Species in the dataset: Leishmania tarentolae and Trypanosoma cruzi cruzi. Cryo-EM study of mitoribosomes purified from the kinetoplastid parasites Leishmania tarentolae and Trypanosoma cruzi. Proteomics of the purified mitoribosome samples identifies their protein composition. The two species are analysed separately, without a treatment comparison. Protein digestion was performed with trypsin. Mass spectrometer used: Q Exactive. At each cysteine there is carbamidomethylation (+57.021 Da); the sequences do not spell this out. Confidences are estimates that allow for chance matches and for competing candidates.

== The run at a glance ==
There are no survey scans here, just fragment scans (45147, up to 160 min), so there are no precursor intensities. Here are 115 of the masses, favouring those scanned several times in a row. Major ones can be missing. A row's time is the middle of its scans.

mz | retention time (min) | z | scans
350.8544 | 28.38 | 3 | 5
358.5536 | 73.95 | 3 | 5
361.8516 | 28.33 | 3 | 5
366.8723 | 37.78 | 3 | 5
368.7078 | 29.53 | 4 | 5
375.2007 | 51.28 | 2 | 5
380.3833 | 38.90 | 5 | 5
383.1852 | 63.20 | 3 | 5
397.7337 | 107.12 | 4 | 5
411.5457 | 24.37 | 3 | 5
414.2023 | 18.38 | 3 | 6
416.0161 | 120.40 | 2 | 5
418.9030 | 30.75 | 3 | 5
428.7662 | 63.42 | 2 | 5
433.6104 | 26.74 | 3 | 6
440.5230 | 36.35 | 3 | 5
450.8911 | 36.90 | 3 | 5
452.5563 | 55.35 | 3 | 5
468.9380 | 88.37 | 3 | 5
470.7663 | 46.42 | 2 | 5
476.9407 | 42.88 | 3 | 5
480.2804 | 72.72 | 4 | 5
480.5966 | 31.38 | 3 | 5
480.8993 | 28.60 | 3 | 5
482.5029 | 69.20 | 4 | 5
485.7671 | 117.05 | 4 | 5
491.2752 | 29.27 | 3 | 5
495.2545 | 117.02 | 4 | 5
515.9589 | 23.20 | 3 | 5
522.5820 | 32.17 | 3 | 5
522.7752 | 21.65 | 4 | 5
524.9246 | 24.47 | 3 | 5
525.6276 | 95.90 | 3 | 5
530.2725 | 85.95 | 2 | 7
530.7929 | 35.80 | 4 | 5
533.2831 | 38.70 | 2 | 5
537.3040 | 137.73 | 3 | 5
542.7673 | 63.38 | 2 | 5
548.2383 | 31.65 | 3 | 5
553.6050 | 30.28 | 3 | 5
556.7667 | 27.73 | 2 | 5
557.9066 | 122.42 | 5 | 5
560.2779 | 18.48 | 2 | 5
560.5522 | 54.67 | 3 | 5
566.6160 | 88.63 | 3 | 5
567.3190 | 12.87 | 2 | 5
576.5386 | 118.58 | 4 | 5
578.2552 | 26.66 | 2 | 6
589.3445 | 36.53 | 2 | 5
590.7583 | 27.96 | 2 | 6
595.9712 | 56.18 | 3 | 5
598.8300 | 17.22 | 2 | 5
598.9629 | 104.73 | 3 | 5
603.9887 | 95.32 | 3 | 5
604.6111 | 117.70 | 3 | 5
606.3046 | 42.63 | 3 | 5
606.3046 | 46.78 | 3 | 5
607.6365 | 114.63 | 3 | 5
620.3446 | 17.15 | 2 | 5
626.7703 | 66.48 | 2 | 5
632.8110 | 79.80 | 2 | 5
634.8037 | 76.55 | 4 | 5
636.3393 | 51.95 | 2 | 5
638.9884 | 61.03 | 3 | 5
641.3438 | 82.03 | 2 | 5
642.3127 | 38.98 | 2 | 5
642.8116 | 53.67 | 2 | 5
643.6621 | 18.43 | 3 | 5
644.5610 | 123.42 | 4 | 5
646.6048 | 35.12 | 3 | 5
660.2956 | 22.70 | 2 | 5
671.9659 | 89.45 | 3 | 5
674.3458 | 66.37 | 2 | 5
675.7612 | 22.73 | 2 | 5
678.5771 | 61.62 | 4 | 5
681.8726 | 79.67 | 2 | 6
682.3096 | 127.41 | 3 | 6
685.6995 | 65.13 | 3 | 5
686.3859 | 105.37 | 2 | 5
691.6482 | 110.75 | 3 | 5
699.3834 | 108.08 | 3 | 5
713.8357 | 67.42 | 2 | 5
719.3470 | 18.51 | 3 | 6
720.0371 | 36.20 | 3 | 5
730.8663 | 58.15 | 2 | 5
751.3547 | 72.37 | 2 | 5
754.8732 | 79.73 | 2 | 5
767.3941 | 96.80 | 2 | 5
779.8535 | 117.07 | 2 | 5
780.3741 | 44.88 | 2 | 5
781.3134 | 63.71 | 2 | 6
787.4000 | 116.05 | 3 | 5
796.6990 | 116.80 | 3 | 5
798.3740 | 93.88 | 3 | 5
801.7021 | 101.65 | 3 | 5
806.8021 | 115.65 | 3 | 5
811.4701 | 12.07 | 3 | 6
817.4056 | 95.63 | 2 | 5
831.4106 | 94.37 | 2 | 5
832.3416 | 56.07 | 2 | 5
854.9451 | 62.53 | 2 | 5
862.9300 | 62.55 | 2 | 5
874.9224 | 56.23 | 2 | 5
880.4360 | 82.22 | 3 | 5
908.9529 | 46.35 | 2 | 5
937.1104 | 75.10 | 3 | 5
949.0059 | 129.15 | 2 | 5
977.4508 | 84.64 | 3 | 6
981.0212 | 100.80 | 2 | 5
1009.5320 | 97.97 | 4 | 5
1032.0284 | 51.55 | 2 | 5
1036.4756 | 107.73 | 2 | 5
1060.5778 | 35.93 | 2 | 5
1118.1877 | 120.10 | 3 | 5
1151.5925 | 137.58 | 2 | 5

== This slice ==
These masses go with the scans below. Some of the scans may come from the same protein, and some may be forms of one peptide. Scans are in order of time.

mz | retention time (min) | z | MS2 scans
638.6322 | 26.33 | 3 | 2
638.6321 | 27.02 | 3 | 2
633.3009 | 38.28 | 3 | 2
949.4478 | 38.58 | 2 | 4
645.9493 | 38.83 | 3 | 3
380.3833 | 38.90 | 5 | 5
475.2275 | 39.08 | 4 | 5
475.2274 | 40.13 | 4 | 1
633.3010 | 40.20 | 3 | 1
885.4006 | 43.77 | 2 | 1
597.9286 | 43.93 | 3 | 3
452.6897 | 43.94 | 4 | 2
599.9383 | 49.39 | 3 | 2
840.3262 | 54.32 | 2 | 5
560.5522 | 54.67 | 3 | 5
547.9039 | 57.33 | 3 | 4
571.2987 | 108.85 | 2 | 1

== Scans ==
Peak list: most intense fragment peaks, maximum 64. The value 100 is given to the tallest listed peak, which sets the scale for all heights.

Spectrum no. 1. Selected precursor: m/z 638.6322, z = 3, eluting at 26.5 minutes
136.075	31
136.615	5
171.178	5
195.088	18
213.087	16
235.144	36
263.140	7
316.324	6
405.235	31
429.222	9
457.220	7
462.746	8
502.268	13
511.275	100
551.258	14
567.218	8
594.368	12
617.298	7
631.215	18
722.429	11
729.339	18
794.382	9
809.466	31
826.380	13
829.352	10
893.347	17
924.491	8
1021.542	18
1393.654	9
Top hit: YVGHSM[+15.9949]SDPDSQYRKK [fairly confident]
From: Pyruvate dehydrogenase E1 component subunit alpha (C3747_2g671, O96865, Trypanosoma cruzi)
Peak assignments: immonium Y (136.075), internal GH (195.088), internal DP (213.087), a2 (235.144), b2 (263.140), y6^2 (405.235), a4 (429.222), b4 (457.220), y7^2 (462.746), y8-H2O^2 (502.268), y8^2 (511.275), y14^3 (551.258), y4 (594.368), prec-CH4SO^3 (617.298), y5 (722.429), y12^2 (729.339), y14-CH4SO^2 (794.382), y6 (809.466), y14^2 (826.380), b8-CH4SO (829.352), b8 (893.347), y7 (924.491), y8 (1021.542)

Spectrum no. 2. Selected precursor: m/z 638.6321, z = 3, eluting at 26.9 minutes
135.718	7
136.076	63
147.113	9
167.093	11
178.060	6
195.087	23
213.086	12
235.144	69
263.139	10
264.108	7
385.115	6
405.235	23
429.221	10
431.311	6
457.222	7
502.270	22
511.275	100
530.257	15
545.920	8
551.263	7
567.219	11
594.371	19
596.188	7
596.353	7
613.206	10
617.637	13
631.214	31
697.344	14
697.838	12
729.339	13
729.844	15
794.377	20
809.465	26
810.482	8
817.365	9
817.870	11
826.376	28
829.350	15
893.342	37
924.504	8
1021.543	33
Same precursor as scan 1 and at about the same time. The peaks in common include scan 1's b8, y4, y6, y6^2, y8, y8^2, y12^2 and y14^2.
Top hit: YVGHSM[+15.9949]SDPDSQYRKK [confident]
From: Pyruvate dehydrogenase E1 component subunit alpha (C3747_2g671, O96865, Trypanosoma cruzi)
Peak assignments: immonium Y (136.076), y1 (147.113), internal GH-CO (167.093), internal GH (195.087), internal DP (213.086), a2 (235.144), b2 (263.139), y6^2 (405.235), a4 (429.221), y3 (431.311), b4 (457.222), y8-H2O^2 (502.270), y8^2 (511.275), y4 (594.371), y12^2 (729.339), y12^2+i (729.844), y14-CH4SO^2 (794.377), y6 (809.465), y14-H2O^2 (817.365), y14-NH3^2 (817.870), y14^2 (826.376), b8-CH4SO (829.350), b8 (893.342), y8 (1021.543)

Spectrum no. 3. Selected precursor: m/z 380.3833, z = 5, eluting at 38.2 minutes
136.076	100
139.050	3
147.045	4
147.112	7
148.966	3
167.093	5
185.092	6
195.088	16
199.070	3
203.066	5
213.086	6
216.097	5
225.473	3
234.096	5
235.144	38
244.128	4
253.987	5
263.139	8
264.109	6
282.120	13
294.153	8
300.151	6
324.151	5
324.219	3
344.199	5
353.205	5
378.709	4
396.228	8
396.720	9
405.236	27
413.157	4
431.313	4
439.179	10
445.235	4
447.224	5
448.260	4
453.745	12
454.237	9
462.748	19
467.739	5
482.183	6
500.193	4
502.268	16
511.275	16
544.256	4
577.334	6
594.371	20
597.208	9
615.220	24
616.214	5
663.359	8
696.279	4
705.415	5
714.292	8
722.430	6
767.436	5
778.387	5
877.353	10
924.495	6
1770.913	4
Relative to scan 2, this peptide measures about 15.99 Da lighter. Shared peaks include that scan's b2, y1, y3, y4, y6^2 and y8^2. Moved by the same mass: scan 2's b8 to 877.353.
Top hit: YVGHSMSDPDSQYRKK [confident]
From: Pyruvate dehydrogenase E1 component subunit alpha (C3747_2g671, O96865, Trypanosoma cruzi)
Peak assignments: immonium Y (136.076), y1 (147.112), internal GH-CO (167.093), internal DP-CO (185.092), internal GH (195.088), internal SD (203.066), internal DP (213.086), internal SQ (216.097), a2 (235.144), b2 (263.139), internal GHS-H2O (264.109), internal GHS (282.120), y5-NH3^2 (353.205), y6-H2O^2 (396.228), y6-NH3^2 (396.720), y6^2 (405.236), internal GHSM (413.157), y3 (431.313), b8^2 (439.179), y7-H2O^2 (453.745), y7-NH3^2 (454.237), y7^2 (462.748), y8-H2O^2 (502.268), y8^2 (511.275), b5 (544.256), y4 (594.371), y5 (722.430), b8 (877.353), y7 (924.495)

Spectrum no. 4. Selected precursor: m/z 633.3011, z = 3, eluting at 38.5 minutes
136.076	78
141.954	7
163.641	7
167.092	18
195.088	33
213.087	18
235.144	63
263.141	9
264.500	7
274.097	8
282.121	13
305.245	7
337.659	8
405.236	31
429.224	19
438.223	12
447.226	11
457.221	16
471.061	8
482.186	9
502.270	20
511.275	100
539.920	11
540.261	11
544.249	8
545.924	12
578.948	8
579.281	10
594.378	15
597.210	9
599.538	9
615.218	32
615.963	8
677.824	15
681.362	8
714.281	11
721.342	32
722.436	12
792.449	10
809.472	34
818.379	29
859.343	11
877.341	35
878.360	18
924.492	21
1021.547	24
The same neutral mass as scan 3, at another charge and at about the same time. The peaks in common include that scan's b2, b5, b8, y4, y5, y6^2, y7 and y8^2.
Top hit: YVGHSMSDPDSQYRKK [confident]
From: Pyruvate dehydrogenase E1 component subunit alpha (C3747_2g671, O96865, Trypanosoma cruzi)
Peak assignments: immonium Y (136.076), internal GH-CO (167.092), internal GH (195.088), internal DP (213.087), a2 (235.144), b2 (263.141), internal GHS (282.121), y6^2 (405.236), a4 (429.224), b4 (457.221), y8-H2O^2 (502.270), y8^2 (511.275), b5 (544.249), y14^3 (545.924), y15^3 (578.948), y15^3+i (579.281), y4 (594.378), y11^2 (677.824), y12^2 (721.342), y5 (722.436), y6-NH3 (792.449), y6 (809.472), y14^2 (818.379), b8-H2O (859.343), b8 (877.341), y7 (924.492), y8 (1021.547)

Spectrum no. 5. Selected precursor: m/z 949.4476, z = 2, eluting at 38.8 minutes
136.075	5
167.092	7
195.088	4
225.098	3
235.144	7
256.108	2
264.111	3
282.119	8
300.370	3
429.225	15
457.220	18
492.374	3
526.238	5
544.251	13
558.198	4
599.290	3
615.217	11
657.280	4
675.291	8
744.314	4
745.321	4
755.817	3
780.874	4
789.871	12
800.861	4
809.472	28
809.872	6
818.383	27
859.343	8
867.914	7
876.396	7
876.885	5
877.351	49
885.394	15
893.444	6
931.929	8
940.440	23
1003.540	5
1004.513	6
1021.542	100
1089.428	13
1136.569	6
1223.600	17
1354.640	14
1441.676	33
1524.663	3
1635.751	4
Same neutral mass as scan 4, at another charge and at about the same time. Recurring here: that scan's b4, b5, b8, y8 and y14^2.
Top hit: YVGHSMSDPDSQYRKK [confident]
From: Pyruvate dehydrogenase E1 component subunit alpha (C3747_2g671, O96865, Trypanosoma cruzi)
Peak assignments: immonium Y (136.075), internal GH-CO (167.092), internal GH (195.088), internal HS (225.098), a2 (235.144), internal GHS-H2O (264.111), internal GHS (282.119), a4 (429.225), b4 (457.220), b5-H2O (526.238), b5 (544.251), b6-H2O (657.280), b6 (675.291), b7-H2O (744.314), y13^2 (789.871), y14-NH3^2 (809.872), y14^2 (818.383), b8-H2O (859.343), y15^2 (867.914), b15^2 (876.396), b8 (877.351), prec-H2O^2 (940.440), y8-H2O (1003.540), y8-NH3 (1004.513), y8 (1021.542), b10 (1089.428), y9 (1136.569), y10 (1223.600), y11 (1354.640), y12 (1441.676), y14 (1635.751)

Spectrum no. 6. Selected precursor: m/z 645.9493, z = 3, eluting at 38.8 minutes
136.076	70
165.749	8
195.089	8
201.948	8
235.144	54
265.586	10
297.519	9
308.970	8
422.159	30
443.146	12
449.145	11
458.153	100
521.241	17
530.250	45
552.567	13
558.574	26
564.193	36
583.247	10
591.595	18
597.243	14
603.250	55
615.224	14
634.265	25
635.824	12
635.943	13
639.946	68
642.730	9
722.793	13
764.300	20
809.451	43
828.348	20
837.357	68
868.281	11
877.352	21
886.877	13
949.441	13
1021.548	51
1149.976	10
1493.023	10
Top hit: YVGHSMSDPDSQYRKK with a calcium ion in place of two protons (+37.947 Da) (unlocalised) [tentative]
From: Pyruvate dehydrogenase E1 component subunit alpha (C3747_2g671, O96865, Trypanosoma cruzi), if the peptide is right
Peak assignments: immonium Y (136.076), internal GH (195.089), a2 (235.144), b8-H2O^2 (449.145), b8^2 (458.153), y14^3 (558.574), b10^2 (564.193), y15^3 (591.595), prec-H2O^3 (639.946), y6 (809.451), y14-H2O^2 (828.348), y14^2 (837.357), y15^2 (886.877), y8 (1021.548)

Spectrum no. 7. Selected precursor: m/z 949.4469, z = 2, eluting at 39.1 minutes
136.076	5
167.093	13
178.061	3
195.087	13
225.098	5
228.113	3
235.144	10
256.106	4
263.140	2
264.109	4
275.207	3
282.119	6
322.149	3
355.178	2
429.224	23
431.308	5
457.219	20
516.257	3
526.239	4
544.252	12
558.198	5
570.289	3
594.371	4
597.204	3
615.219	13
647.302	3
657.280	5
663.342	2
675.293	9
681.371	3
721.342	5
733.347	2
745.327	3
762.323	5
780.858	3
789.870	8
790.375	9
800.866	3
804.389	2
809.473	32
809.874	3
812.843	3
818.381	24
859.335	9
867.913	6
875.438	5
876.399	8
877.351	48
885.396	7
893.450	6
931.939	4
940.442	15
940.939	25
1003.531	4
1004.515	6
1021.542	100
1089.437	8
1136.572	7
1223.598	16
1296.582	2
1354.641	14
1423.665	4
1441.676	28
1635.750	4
Same neutral mass as scan 3, at another charge. Recurring here: scan 3's b2, b5, b8, y3 and y4.
Top hit: YVGHSMSDPDSQYRKK [confident]
From: Pyruvate dehydrogenase E1 component subunit alpha (C3747_2g671, O96865, Trypanosoma cruzi)
Peak assignments: immonium Y (136.076), internal GH-CO (167.093), internal GH (195.087), internal HS (225.098), a2 (235.144), b2 (263.140), internal GHS-H2O (264.109), y2 (275.207), internal GHS (282.119), a4 (429.224), y3 (431.308), b4 (457.219), a5 (516.257), b5-H2O (526.239), b5 (544.252), y4 (594.371), a6 (647.302), b6-H2O (657.280), b6 (675.293), y12^2 (721.342), b7 (762.323), y13-H2O^2 (780.858), y13^2 (789.870), y13^2+i (790.375), y6 (809.473), y14-NH3^2 (809.874), y14^2 (818.381), b8-H2O (859.335), y15^2 (867.913), b15^2 (876.399), b8 (877.351), prec-H2O^2 (940.442), prec-NH3^2 (940.939), y8-H2O (1003.531), y8-NH3 (1004.515), y8 (1021.542), b10 (1089.437), y9 (1136.572), y10 (1223.598), y11 (1354.641), y12-H2O (1423.665), y12 (1441.676), y14 (1635.750)

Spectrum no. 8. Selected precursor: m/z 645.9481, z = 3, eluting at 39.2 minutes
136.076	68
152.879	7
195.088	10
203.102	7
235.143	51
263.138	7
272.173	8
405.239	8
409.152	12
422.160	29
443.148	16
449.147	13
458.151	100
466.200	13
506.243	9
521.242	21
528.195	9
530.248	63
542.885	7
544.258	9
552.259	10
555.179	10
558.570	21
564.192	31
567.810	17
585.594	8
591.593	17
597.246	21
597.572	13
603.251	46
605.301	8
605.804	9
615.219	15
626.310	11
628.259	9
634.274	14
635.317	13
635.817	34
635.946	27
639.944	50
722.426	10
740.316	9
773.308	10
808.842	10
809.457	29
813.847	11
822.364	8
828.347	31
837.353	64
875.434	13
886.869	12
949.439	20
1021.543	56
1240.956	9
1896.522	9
Top hit: YVGHSMSDPDSQYRKK, carrying a calcium ion in place of two protons (+37.947 Da) at an undetermined site [tentative]
From: Pyruvate dehydrogenase E1 component subunit alpha (C3747_2g671, O96865, Trypanosoma cruzi), if the peptide is right
Peak assignments: immonium Y (136.076), internal GH (195.088), a2 (235.143), b2 (263.138), y6^2 (405.239), b8-H2O^2 (449.147), b8^2 (458.151), b5 (544.258), b10-H2O^2 (555.179), y14^3 (558.570), b10^2 (564.192), y15^3 (591.593), prec-H2O^3 (639.944), y5 (722.426), y12^2 (740.316), y13^2 (808.842), y6 (809.457), y14-H2O^2 (828.347), y14^2 (837.353), y8 (1021.543)

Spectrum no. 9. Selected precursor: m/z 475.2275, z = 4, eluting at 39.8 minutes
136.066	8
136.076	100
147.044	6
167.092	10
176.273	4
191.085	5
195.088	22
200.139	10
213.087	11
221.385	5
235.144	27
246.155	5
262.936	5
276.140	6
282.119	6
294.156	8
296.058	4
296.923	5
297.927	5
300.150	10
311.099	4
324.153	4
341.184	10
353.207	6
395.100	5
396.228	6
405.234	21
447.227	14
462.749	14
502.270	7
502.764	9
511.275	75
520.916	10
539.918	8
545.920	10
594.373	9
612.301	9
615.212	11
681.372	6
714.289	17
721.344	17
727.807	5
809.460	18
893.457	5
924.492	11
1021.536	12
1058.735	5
Same neutral mass as scan 4, at another charge. Recurring here: scan 4's y4, y6, y6^2, y7, y8, y8^2, y12^2 and y14^3.
Top hit: YVGHSMSDPDSQYRKK [fairly confident]
From: Pyruvate dehydrogenase E1 component subunit alpha (C3747_2g671, O96865, Trypanosoma cruzi)
Peak assignments: immonium Y (136.076), internal GH-CO (167.092), internal GH (195.088), internal DP (213.087), a2 (235.144), internal GHS (282.119), internal VGH (294.156), y8^3 (341.184), y5-NH3^2 (353.207), y6-H2O^2 (396.228), y6^2 (405.234), y7^2 (462.749), y8-H2O^2 (502.270), y8-NH3^2 (502.764), y8^2 (511.275), y14^3 (545.920), y4 (594.373), y10^2 (612.301), y12^2 (721.344), y6 (809.460), y7 (924.492), y8 (1021.536)

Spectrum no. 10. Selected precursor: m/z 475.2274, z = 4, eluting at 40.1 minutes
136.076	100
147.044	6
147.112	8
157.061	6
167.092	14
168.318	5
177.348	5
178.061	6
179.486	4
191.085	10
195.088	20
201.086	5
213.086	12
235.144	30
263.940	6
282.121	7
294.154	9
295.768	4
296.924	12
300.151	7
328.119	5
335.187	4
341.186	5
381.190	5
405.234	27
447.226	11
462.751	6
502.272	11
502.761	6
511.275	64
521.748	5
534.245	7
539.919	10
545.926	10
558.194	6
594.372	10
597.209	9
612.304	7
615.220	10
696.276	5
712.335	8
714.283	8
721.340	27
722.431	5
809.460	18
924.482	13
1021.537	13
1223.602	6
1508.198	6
Same neutral mass as scan 3, at another charge, but 2 min later. Shared peaks include scan 3's y1, y4, y5, y6^2, y7, y7^2 and y8^2.
Top hit: YVGHSMSDPDSQYRKK [confident]
From: Pyruvate dehydrogenase E1 component subunit alpha (C3747_2g671, O96865, Trypanosoma cruzi)
Peak assignments: immonium Y (136.076), y1 (147.112), internal GH-CO (167.092), internal GH (195.088), internal DP (213.086), a2 (235.144), internal GHS (282.121), internal VGH (294.154), y8^3 (341.186), internal VGHS (381.190), y6^2 (405.234), y7^2 (462.751), y8-H2O^2 (502.272), y8-NH3^2 (502.761), y8^2 (511.275), y14^3 (545.926), y4 (594.372), y10^2 (612.304), y12-H2O^2 (712.335), y12^2 (721.340), y5 (722.431), y6 (809.460), y7 (924.482), y8 (1021.537), y10 (1223.602)

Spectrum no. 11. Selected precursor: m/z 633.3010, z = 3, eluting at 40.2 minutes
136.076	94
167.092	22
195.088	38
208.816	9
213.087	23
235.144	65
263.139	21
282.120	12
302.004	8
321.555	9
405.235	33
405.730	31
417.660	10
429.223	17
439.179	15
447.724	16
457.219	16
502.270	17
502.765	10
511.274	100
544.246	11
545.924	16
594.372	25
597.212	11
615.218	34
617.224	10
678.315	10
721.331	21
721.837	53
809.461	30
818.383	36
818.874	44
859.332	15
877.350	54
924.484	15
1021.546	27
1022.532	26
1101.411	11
The same neutral mass as scan 9, in a different charge state and at about the same time. The peaks in common include scan 9's y4, y6, y6^2, y7, y8, y8^2 and y14^3.
Top hit: YVGHSMSDPDSQYRKK [fairly confident]
From: Pyruvate dehydrogenase E1 component subunit alpha (C3747_2g671, O96865, Trypanosoma cruzi)
Peak assignments: immonium Y (136.076), internal GH-CO (167.092), internal GH (195.088), internal DP (213.087), a2 (235.144), b2 (263.139), internal GHS (282.120), y6^2 (405.235), a4 (429.223), b8^2 (439.179), b4 (457.219), y8-H2O^2 (502.270), y8-NH3^2 (502.765), y8^2 (511.274), b5 (544.246), y14^3 (545.924), y4 (594.372), y6 (809.461), y14^2 (818.383), b8-H2O (859.332), b8 (877.350), y7 (924.484), y8 (1021.546)

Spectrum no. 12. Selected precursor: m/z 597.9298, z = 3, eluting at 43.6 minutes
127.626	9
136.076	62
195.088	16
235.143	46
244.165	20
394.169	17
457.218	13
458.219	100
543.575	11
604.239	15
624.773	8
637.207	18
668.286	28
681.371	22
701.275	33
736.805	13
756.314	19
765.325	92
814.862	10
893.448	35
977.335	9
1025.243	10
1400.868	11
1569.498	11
Relative to scan 7, the neutral mass is about 106.11 Da lighter. Recurring here: that scan's b4. Shifted by that mass, divided by the ion's charge: scan 7's y12^2 to 668.286 (y11^2 here), y13^2 to 736.805 (y12^2 here), y14^2 to 765.325 (y13^2 here), y15^2 to 814.862 (y14^2 here).
Top hit: YVGHSMSDPDSQYRK and a sodium ion in place of a proton (+21.982 Da), position not fixed by the fragments [fairly confident]
From: Pyruvate dehydrogenase E1 component subunit alpha (C3747_2g671, O96865, Trypanosoma cruzi)
Peak assignments: immonium Y (136.076), internal GH (195.088), a2 (235.143), b4 (457.218), y7^2 (458.219), y14^3 (543.575), y10^2 (624.773), y11^2 (668.286), y5 (681.371), y12^2 (736.805), y13-H2O^2 (756.314), y13^2 (765.325), y14^2 (814.862)

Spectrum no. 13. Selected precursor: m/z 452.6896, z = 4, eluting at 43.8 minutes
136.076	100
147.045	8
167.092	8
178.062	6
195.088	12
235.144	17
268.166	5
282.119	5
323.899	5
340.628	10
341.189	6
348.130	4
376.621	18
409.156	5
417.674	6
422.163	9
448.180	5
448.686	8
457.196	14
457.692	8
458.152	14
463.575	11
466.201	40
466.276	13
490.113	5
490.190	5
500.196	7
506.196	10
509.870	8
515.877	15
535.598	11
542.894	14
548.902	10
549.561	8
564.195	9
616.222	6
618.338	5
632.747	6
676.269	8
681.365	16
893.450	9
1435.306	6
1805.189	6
Compared with scan 12, this peptide measures about 15.96 Da heavier. Shared peaks include scan 12's y5. Shifted by that mass, divided by the ion's charge: scan 12's y7^2 to 466.201, y10^2 to 632.747, y11^2 to 676.269, y14^3 to 548.902.
Top hit: YVGHSMSDPDSQYRK plus a calcium ion in place of two protons (+37.947 Da), site not determined [fairly confident]
From: Pyruvate dehydrogenase E1 component subunit alpha (C3747_2g671, O96865, Trypanosoma cruzi)
Peak assignments: immonium Y (136.076), internal GH-CO (167.092), internal GH (195.088), a2 (235.144), internal GHS (282.119), y5^2 (341.189), y6-NH3^2 (409.156), y6^2 (417.674), y10^3 (422.163), prec-H2O^4 (448.180), y7-H2O^2 (457.196), y7-NH3^2 (457.692), y7^2 (466.201), y3 (466.276), y13^3 (515.877), y14^3 (548.902), b10^2 (564.195), y10^2 (632.747), y11^2 (676.269), y5 (681.365)

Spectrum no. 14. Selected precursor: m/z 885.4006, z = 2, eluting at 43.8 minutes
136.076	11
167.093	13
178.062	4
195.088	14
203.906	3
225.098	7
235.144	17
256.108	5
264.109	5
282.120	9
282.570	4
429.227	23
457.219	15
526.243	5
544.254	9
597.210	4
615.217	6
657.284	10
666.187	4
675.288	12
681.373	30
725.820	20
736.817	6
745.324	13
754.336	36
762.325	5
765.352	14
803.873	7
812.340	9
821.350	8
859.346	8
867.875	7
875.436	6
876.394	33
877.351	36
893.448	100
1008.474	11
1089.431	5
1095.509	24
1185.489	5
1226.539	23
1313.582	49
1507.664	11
Compared with scan 12, this peptide measures about 21.98 Da lighter. Recurring here: that scan's b4 and y5. Shifted by that mass, divided by the ion's charge: scan 12's y11^2 to 657.284, y12^2 to 725.820, y13^2 to 754.336, y14^2 to 803.873.
Top hit: YVGHSMSDPDSQYRK [confident]
From: Pyruvate dehydrogenase E1 component subunit alpha (C3747_2g671, O96865, Trypanosoma cruzi)
Peak assignments: immonium Y (136.076), internal GH-CO (167.093), internal GH (195.088), internal HS (225.098), a2 (235.144), internal GHS-H2O (264.109), internal GHS (282.120), a4 (429.227), b4 (457.219), b5-H2O (526.243), b5 (544.254), y11^2 (657.284), b6 (675.288), y5 (681.373), y12^2 (725.820), y13-H2O^2 (745.324), y13^2 (754.336), b7 (762.325), y14^2 (803.873), b14^2 (812.340), b8-H2O (859.346), y7-H2O (875.436), prec-H2O^2 (876.394), b8 (877.351), y7 (893.448), y8 (1008.474), b10 (1089.431), y9 (1095.509), y10 (1226.539), y11 (1313.582), y13 (1507.664)

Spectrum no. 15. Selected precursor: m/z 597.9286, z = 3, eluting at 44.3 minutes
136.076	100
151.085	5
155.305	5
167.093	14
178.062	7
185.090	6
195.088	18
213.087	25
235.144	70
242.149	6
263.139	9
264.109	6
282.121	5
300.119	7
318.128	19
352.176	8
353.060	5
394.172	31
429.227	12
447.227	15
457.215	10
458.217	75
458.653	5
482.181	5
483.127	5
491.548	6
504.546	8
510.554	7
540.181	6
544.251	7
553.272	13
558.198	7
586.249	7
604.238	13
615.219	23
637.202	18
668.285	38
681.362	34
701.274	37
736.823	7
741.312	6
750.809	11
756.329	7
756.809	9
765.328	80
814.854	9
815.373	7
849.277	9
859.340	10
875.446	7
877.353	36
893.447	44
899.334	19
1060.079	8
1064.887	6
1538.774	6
The same precursor as scan 12. A modification may sit on another residue here, which would move the fragments between the two sites. Shared peaks include that scan's b4, y5, y11^2, y13^2 and y14^2.
Top hit: YVGHSMSDPDSQYRK, carrying a sodium ion in place of a proton (+21.982 Da) at an undetermined site [fairly confident]
From: Pyruvate dehydrogenase E1 component subunit alpha (C3747_2g671, O96865, Trypanosoma cruzi)
Peak assignments: immonium Y (136.076), internal GH-CO (167.093), internal PD-CO (185.090), internal GH (195.088), internal PD (213.087), a2 (235.144), b2 (263.139), internal GHS-H2O (264.109), internal GHS (282.121), internal PDS (300.119), a4 (429.227), y7^2 (447.227), b4 (457.215), y12^3 (491.548), y13^3 (510.554), b5 (544.251), y11^2 (668.285), y5 (681.362), y13-NH3^2 (756.809), y13^2 (765.328), y14^2 (814.854), y7-H2O (875.446), y7 (893.447), b8 (899.334)

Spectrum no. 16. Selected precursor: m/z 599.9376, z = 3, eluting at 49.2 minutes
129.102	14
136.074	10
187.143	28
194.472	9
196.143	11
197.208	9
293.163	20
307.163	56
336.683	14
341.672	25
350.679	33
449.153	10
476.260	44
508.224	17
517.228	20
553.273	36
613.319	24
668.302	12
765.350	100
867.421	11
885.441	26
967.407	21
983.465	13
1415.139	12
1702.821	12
Top hit: RYVGHSMSDPDSQYR [confident]
From: Pyruvate dehydrogenase E1 component subunit alpha (C3747_2g671, O96865, Trypanosoma cruzi)
Peak assignments: immonium Y (136.074), b5^2 (307.163), b6-H2O^2 (341.672), b6^2 (350.679), b4 (476.260), b9-H2O^2 (508.224), b9^2 (517.228), y4 (553.273), b5 (613.319), y5 (668.302), y6 (765.350), y8 (967.407)

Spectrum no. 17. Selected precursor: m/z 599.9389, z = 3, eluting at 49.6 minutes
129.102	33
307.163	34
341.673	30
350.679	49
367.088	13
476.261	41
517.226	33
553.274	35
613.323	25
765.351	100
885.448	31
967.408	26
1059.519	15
Same precursor as scan 16 and at about the same time. The peaks in common include scan 16's b4, b5, b5^2, b6^2, b9^2, y4, y6 and y8.
Top hit: RYVGHSMSDPDSQYR [fairly confident]
From: Pyruvate dehydrogenase E1 component subunit alpha (C3747_2g671, O96865, Trypanosoma cruzi)
Peak assignments: b5^2 (307.163), b6-H2O^2 (341.673), b6^2 (350.679), b4 (476.261), b9^2 (517.226), y4 (553.274), b5 (613.323), y6 (765.351), y8 (967.408)

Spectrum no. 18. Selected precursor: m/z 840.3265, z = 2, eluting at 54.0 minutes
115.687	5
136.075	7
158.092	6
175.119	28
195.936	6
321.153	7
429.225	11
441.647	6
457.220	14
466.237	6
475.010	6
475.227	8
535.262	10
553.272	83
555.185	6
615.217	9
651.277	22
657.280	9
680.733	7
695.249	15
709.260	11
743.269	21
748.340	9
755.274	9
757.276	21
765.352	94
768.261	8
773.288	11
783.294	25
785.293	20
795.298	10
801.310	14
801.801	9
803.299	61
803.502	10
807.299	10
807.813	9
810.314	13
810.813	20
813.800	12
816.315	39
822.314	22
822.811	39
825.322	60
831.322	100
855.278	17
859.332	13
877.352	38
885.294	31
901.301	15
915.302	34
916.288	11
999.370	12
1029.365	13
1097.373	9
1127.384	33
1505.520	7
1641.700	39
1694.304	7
Top hit: YVGHSMSDPDSQYR + a calcium ion in place of two protons (+37.947 Da) (site open) [tentative]
From: Pyruvate dehydrogenase E1 component subunit alpha (C3747_2g671, O96865, Trypanosoma cruzi), if the peptide is right
Peak assignments: immonium Y (136.075), y1-NH3 (158.092), y1 (175.119), y2-NH3 (321.153), a4 (429.225), b4 (457.220), y3 (466.237), y4-H2O (535.262), y4 (553.272), b10-H2O^2 (555.185), y5-NH3 (651.277), b6-H2O (657.280), y12^2 (709.260), y6 (765.352), prec-H2O^2 (831.322), y7-NH3 (901.301), b8 (915.302), b10 (1127.384), b13 (1505.520)

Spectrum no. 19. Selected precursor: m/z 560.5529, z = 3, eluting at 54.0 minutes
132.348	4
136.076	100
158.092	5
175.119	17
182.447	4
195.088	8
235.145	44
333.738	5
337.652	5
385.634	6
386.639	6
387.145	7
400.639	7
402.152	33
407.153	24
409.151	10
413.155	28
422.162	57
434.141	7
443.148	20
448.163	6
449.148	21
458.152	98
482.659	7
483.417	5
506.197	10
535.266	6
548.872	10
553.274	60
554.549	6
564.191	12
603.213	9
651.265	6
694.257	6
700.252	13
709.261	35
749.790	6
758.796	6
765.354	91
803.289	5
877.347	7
Top hit: YVGHSMSDPDSQYR with a calcium ion in place of two protons (+37.947 Da) (unlocalised) [tentative]
From: Pyruvate dehydrogenase E1 component subunit alpha (C3747_2g671, O96865, Trypanosoma cruzi), if the peptide is right
Peak assignments: immonium Y (136.076), y1-NH3 (158.092), y1 (175.119), internal GH (195.088), a2 (235.145), b8-H2O^2 (449.148), b8^2 (458.152), y13^3 (506.197), y4-H2O (535.266), y4 (553.274), prec-H2O^3 (554.549), b10^2 (564.191), y10-H2O^2 (603.213), y12-H2O^2 (700.252), y12^2 (709.261), y13-H2O^2 (749.790), y13^2 (758.796), y6 (765.354)

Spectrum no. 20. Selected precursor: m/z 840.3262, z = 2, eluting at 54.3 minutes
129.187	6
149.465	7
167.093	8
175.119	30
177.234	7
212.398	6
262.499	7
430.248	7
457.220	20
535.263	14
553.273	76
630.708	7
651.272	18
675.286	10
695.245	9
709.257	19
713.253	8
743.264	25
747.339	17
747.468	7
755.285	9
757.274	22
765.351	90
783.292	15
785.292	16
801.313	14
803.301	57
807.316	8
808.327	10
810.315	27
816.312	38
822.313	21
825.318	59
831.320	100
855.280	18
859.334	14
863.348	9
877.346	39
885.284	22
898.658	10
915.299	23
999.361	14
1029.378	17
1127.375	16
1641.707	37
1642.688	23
Top hit: YVGHSMSDPDSQYR + a calcium ion in place of two protons (+37.947 Da) (site open) [tentative]
From: Pyruvate dehydrogenase E1 component subunit alpha (C3747_2g671, O96865, Trypanosoma cruzi), if the peptide is right
Peak assignments: y1 (175.119), b4 (457.220), y4-H2O (535.263), y4 (553.273), b6 (675.286), y12^2 (709.257), y6-H2O (785.292), y6 (803.301), prec-H2O^2 (831.320), b8-H2O (859.334), b8 (877.346), b10 (1127.375)

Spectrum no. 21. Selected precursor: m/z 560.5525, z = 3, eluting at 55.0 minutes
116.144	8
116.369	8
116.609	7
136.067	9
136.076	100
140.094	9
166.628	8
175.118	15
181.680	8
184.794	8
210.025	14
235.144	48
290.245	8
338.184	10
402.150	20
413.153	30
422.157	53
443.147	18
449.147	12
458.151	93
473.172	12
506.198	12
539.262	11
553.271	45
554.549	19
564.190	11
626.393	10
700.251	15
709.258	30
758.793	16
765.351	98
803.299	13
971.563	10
Top hit: YVGHSMSDPDSQYR with a calcium ion in place of two protons (+37.947 Da); the site is not settled [tentative]
From: Pyruvate dehydrogenase E1 component subunit alpha (C3747_2g671, O96865, Trypanosoma cruzi), if the peptide is right
Peak assignments: immonium Y (136.076), y1 (175.118), a2 (235.144), y2 (338.184), b8-H2O^2 (449.147), b8^2 (458.151), y12^3 (473.172), y13^3 (506.198), y4 (553.271), prec-H2O^3 (554.549), b10^2 (564.190), y12-H2O^2 (700.251), y12^2 (709.258), y13^2 (758.793), y6 (765.351)

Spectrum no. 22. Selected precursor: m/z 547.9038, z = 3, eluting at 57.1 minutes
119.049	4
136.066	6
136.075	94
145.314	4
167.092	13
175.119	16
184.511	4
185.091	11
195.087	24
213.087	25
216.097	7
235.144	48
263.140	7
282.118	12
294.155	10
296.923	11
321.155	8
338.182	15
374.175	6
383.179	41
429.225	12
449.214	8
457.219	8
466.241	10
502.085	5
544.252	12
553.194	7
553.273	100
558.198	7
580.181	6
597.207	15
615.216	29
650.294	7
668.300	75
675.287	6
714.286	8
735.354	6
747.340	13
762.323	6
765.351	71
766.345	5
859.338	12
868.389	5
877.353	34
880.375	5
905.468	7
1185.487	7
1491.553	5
Against scan 14, this peptide measures about 128.10 Da lighter. Recurring here: that scan's b4, b5, b6, b7 and b8. Moved by the same mass: that scan's y5 to 553.273 (y4 here), y7 to 765.351 (y6 here), y8 to 880.375 (y7 here), y11 to 1185.487 (y10 here).
Top hit: YVGHSMSDPDSQYR [confident]
From: Pyruvate dehydrogenase E1 component subunit alpha (C3747_2g671, O96865, Trypanosoma cruzi)
Peak assignments: immonium Y (136.075), internal GH-CO (167.092), y1 (175.119), internal DP-CO (185.091), internal GH (195.087), internal DP (213.087), internal SQ (216.097), a2 (235.144), b2 (263.140), internal GHS (282.118), internal VGH (294.155), y2-NH3 (321.155), y2 (338.182), y6-H2O^2 (374.175), y6^2 (383.179), a4 (429.225), y3-NH3 (449.214), b4 (457.219), y3 (466.241), b5 (544.252), y4 (553.273), y5-H2O (650.294), y5 (668.300), b6 (675.287), y6-H2O (747.340), b7 (762.323), y6 (765.351), b8-H2O (859.338), b8 (877.353), y7 (880.375), y10 (1185.487)

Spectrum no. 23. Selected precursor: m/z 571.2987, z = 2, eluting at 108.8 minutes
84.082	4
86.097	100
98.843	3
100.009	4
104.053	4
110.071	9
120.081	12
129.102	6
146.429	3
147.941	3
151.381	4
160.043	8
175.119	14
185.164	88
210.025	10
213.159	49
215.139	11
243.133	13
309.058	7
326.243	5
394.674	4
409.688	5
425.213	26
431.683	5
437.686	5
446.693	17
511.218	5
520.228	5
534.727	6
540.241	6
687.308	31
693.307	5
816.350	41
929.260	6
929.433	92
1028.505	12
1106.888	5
Top hit: IVLEFDSYR [confident]
From: Pyruvate dehydrogenase E1 component subunit alpha (C3747_2g671, O96865, Trypanosoma cruzi)
Peak assignments: immonium L/I (86.097), immonium F (120.081), y1 (175.119), a2 (185.164), b2 (213.159), internal LE-CO (215.139), internal LE (243.133), b3 (326.243), y3 (425.213), y4 (540.241), y5 (687.308), y6 (816.350), y7 (929.433), y8 (1028.505)

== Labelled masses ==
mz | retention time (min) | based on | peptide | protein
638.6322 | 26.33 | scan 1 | YVGHSM[+15.9949]SDPDSQYRKK | Pyruvate dehydrogenase E1 component subunit alpha (O96865)
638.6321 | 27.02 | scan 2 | YVGHSM[+15.9949]SDPDSQYRKK | Pyruvate dehydrogenase E1 component subunit alpha (O96865)
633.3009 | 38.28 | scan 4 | YVGHSMSDPDSQYRKK | Pyruvate dehydrogenase E1 component subunit alpha (O96865)
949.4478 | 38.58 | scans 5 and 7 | YVGHSMSDPDSQYRKK | Pyruvate dehydrogenase E1 component subunit alpha (O96865)
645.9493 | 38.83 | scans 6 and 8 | YVGHSMSDPDSQYRKK with a calcium ion in place of two protons (+37.947 Da); the site is not settled (only a guess) | Pyruvate dehydrogenase E1 component subunit alpha (O96865), if the peptide is right
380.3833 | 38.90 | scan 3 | YVGHSMSDPDSQYRKK | Pyruvate dehydrogenase E1 component subunit alpha (O96865)
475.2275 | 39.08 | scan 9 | YVGHSMSDPDSQYRKK | Pyruvate dehydrogenase E1 component subunit alpha (O96865)
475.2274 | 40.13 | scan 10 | YVGHSMSDPDSQYRKK | Pyruvate dehydrogenase E1 component subunit alpha (O96865)
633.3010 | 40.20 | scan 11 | YVGHSMSDPDSQYRKK | Pyruvate dehydrogenase E1 component subunit alpha (O96865)
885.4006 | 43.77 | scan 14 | YVGHSMSDPDSQYRK | Pyruvate dehydrogenase E1 component subunit alpha (O96865)
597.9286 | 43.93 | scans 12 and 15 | YVGHSMSDPDSQYRK and a sodium ion in place of a proton (+21.982 Da), position not fixed by the fragments | Pyruvate dehydrogenase E1 component subunit alpha (O96865)
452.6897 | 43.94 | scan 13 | YVGHSMSDPDSQYRK plus a calcium ion in place of two protons (+37.947 Da), site not determined | Pyruvate dehydrogenase E1 component subunit alpha (O96865)
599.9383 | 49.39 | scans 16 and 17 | RYVGHSMSDPDSQYR | Pyruvate dehydrogenase E1 component subunit alpha (O96865)
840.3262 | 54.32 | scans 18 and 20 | YVGHSMSDPDSQYR + a calcium ion in place of two protons (+37.947 Da) (site open) (only a guess) | Pyruvate dehydrogenase E1 component subunit alpha (O96865), if the peptide is right
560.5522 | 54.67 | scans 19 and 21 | YVGHSMSDPDSQYR plus a calcium ion in place of two protons (+37.947 Da), site not determined (only a guess) | Pyruvate dehydrogenase E1 component subunit alpha (O96865), if the peptide is right
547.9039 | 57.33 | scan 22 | YVGHSMSDPDSQYR | Pyruvate dehydrogenase E1 component subunit alpha (O96865)
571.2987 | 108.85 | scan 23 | IVLEFDSYR | Pyruvate dehydrogenase E1 component subunit alpha (O96865)

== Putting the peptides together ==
- Scans 1, 2, 3, 4, 5, 7, 9, 10, 11, 12, 13, 14, 15, 16, 17, 22 and 23: 5 peptides of Pyruvate dehydrogenase E1 component subunit alpha (C3747_2g671, O96865, Trypanosoma cruzi). These scans cover residues 271-295 of its 378 residues. Scans 6, 8, 18, 19, 20 and 21 may belong here too.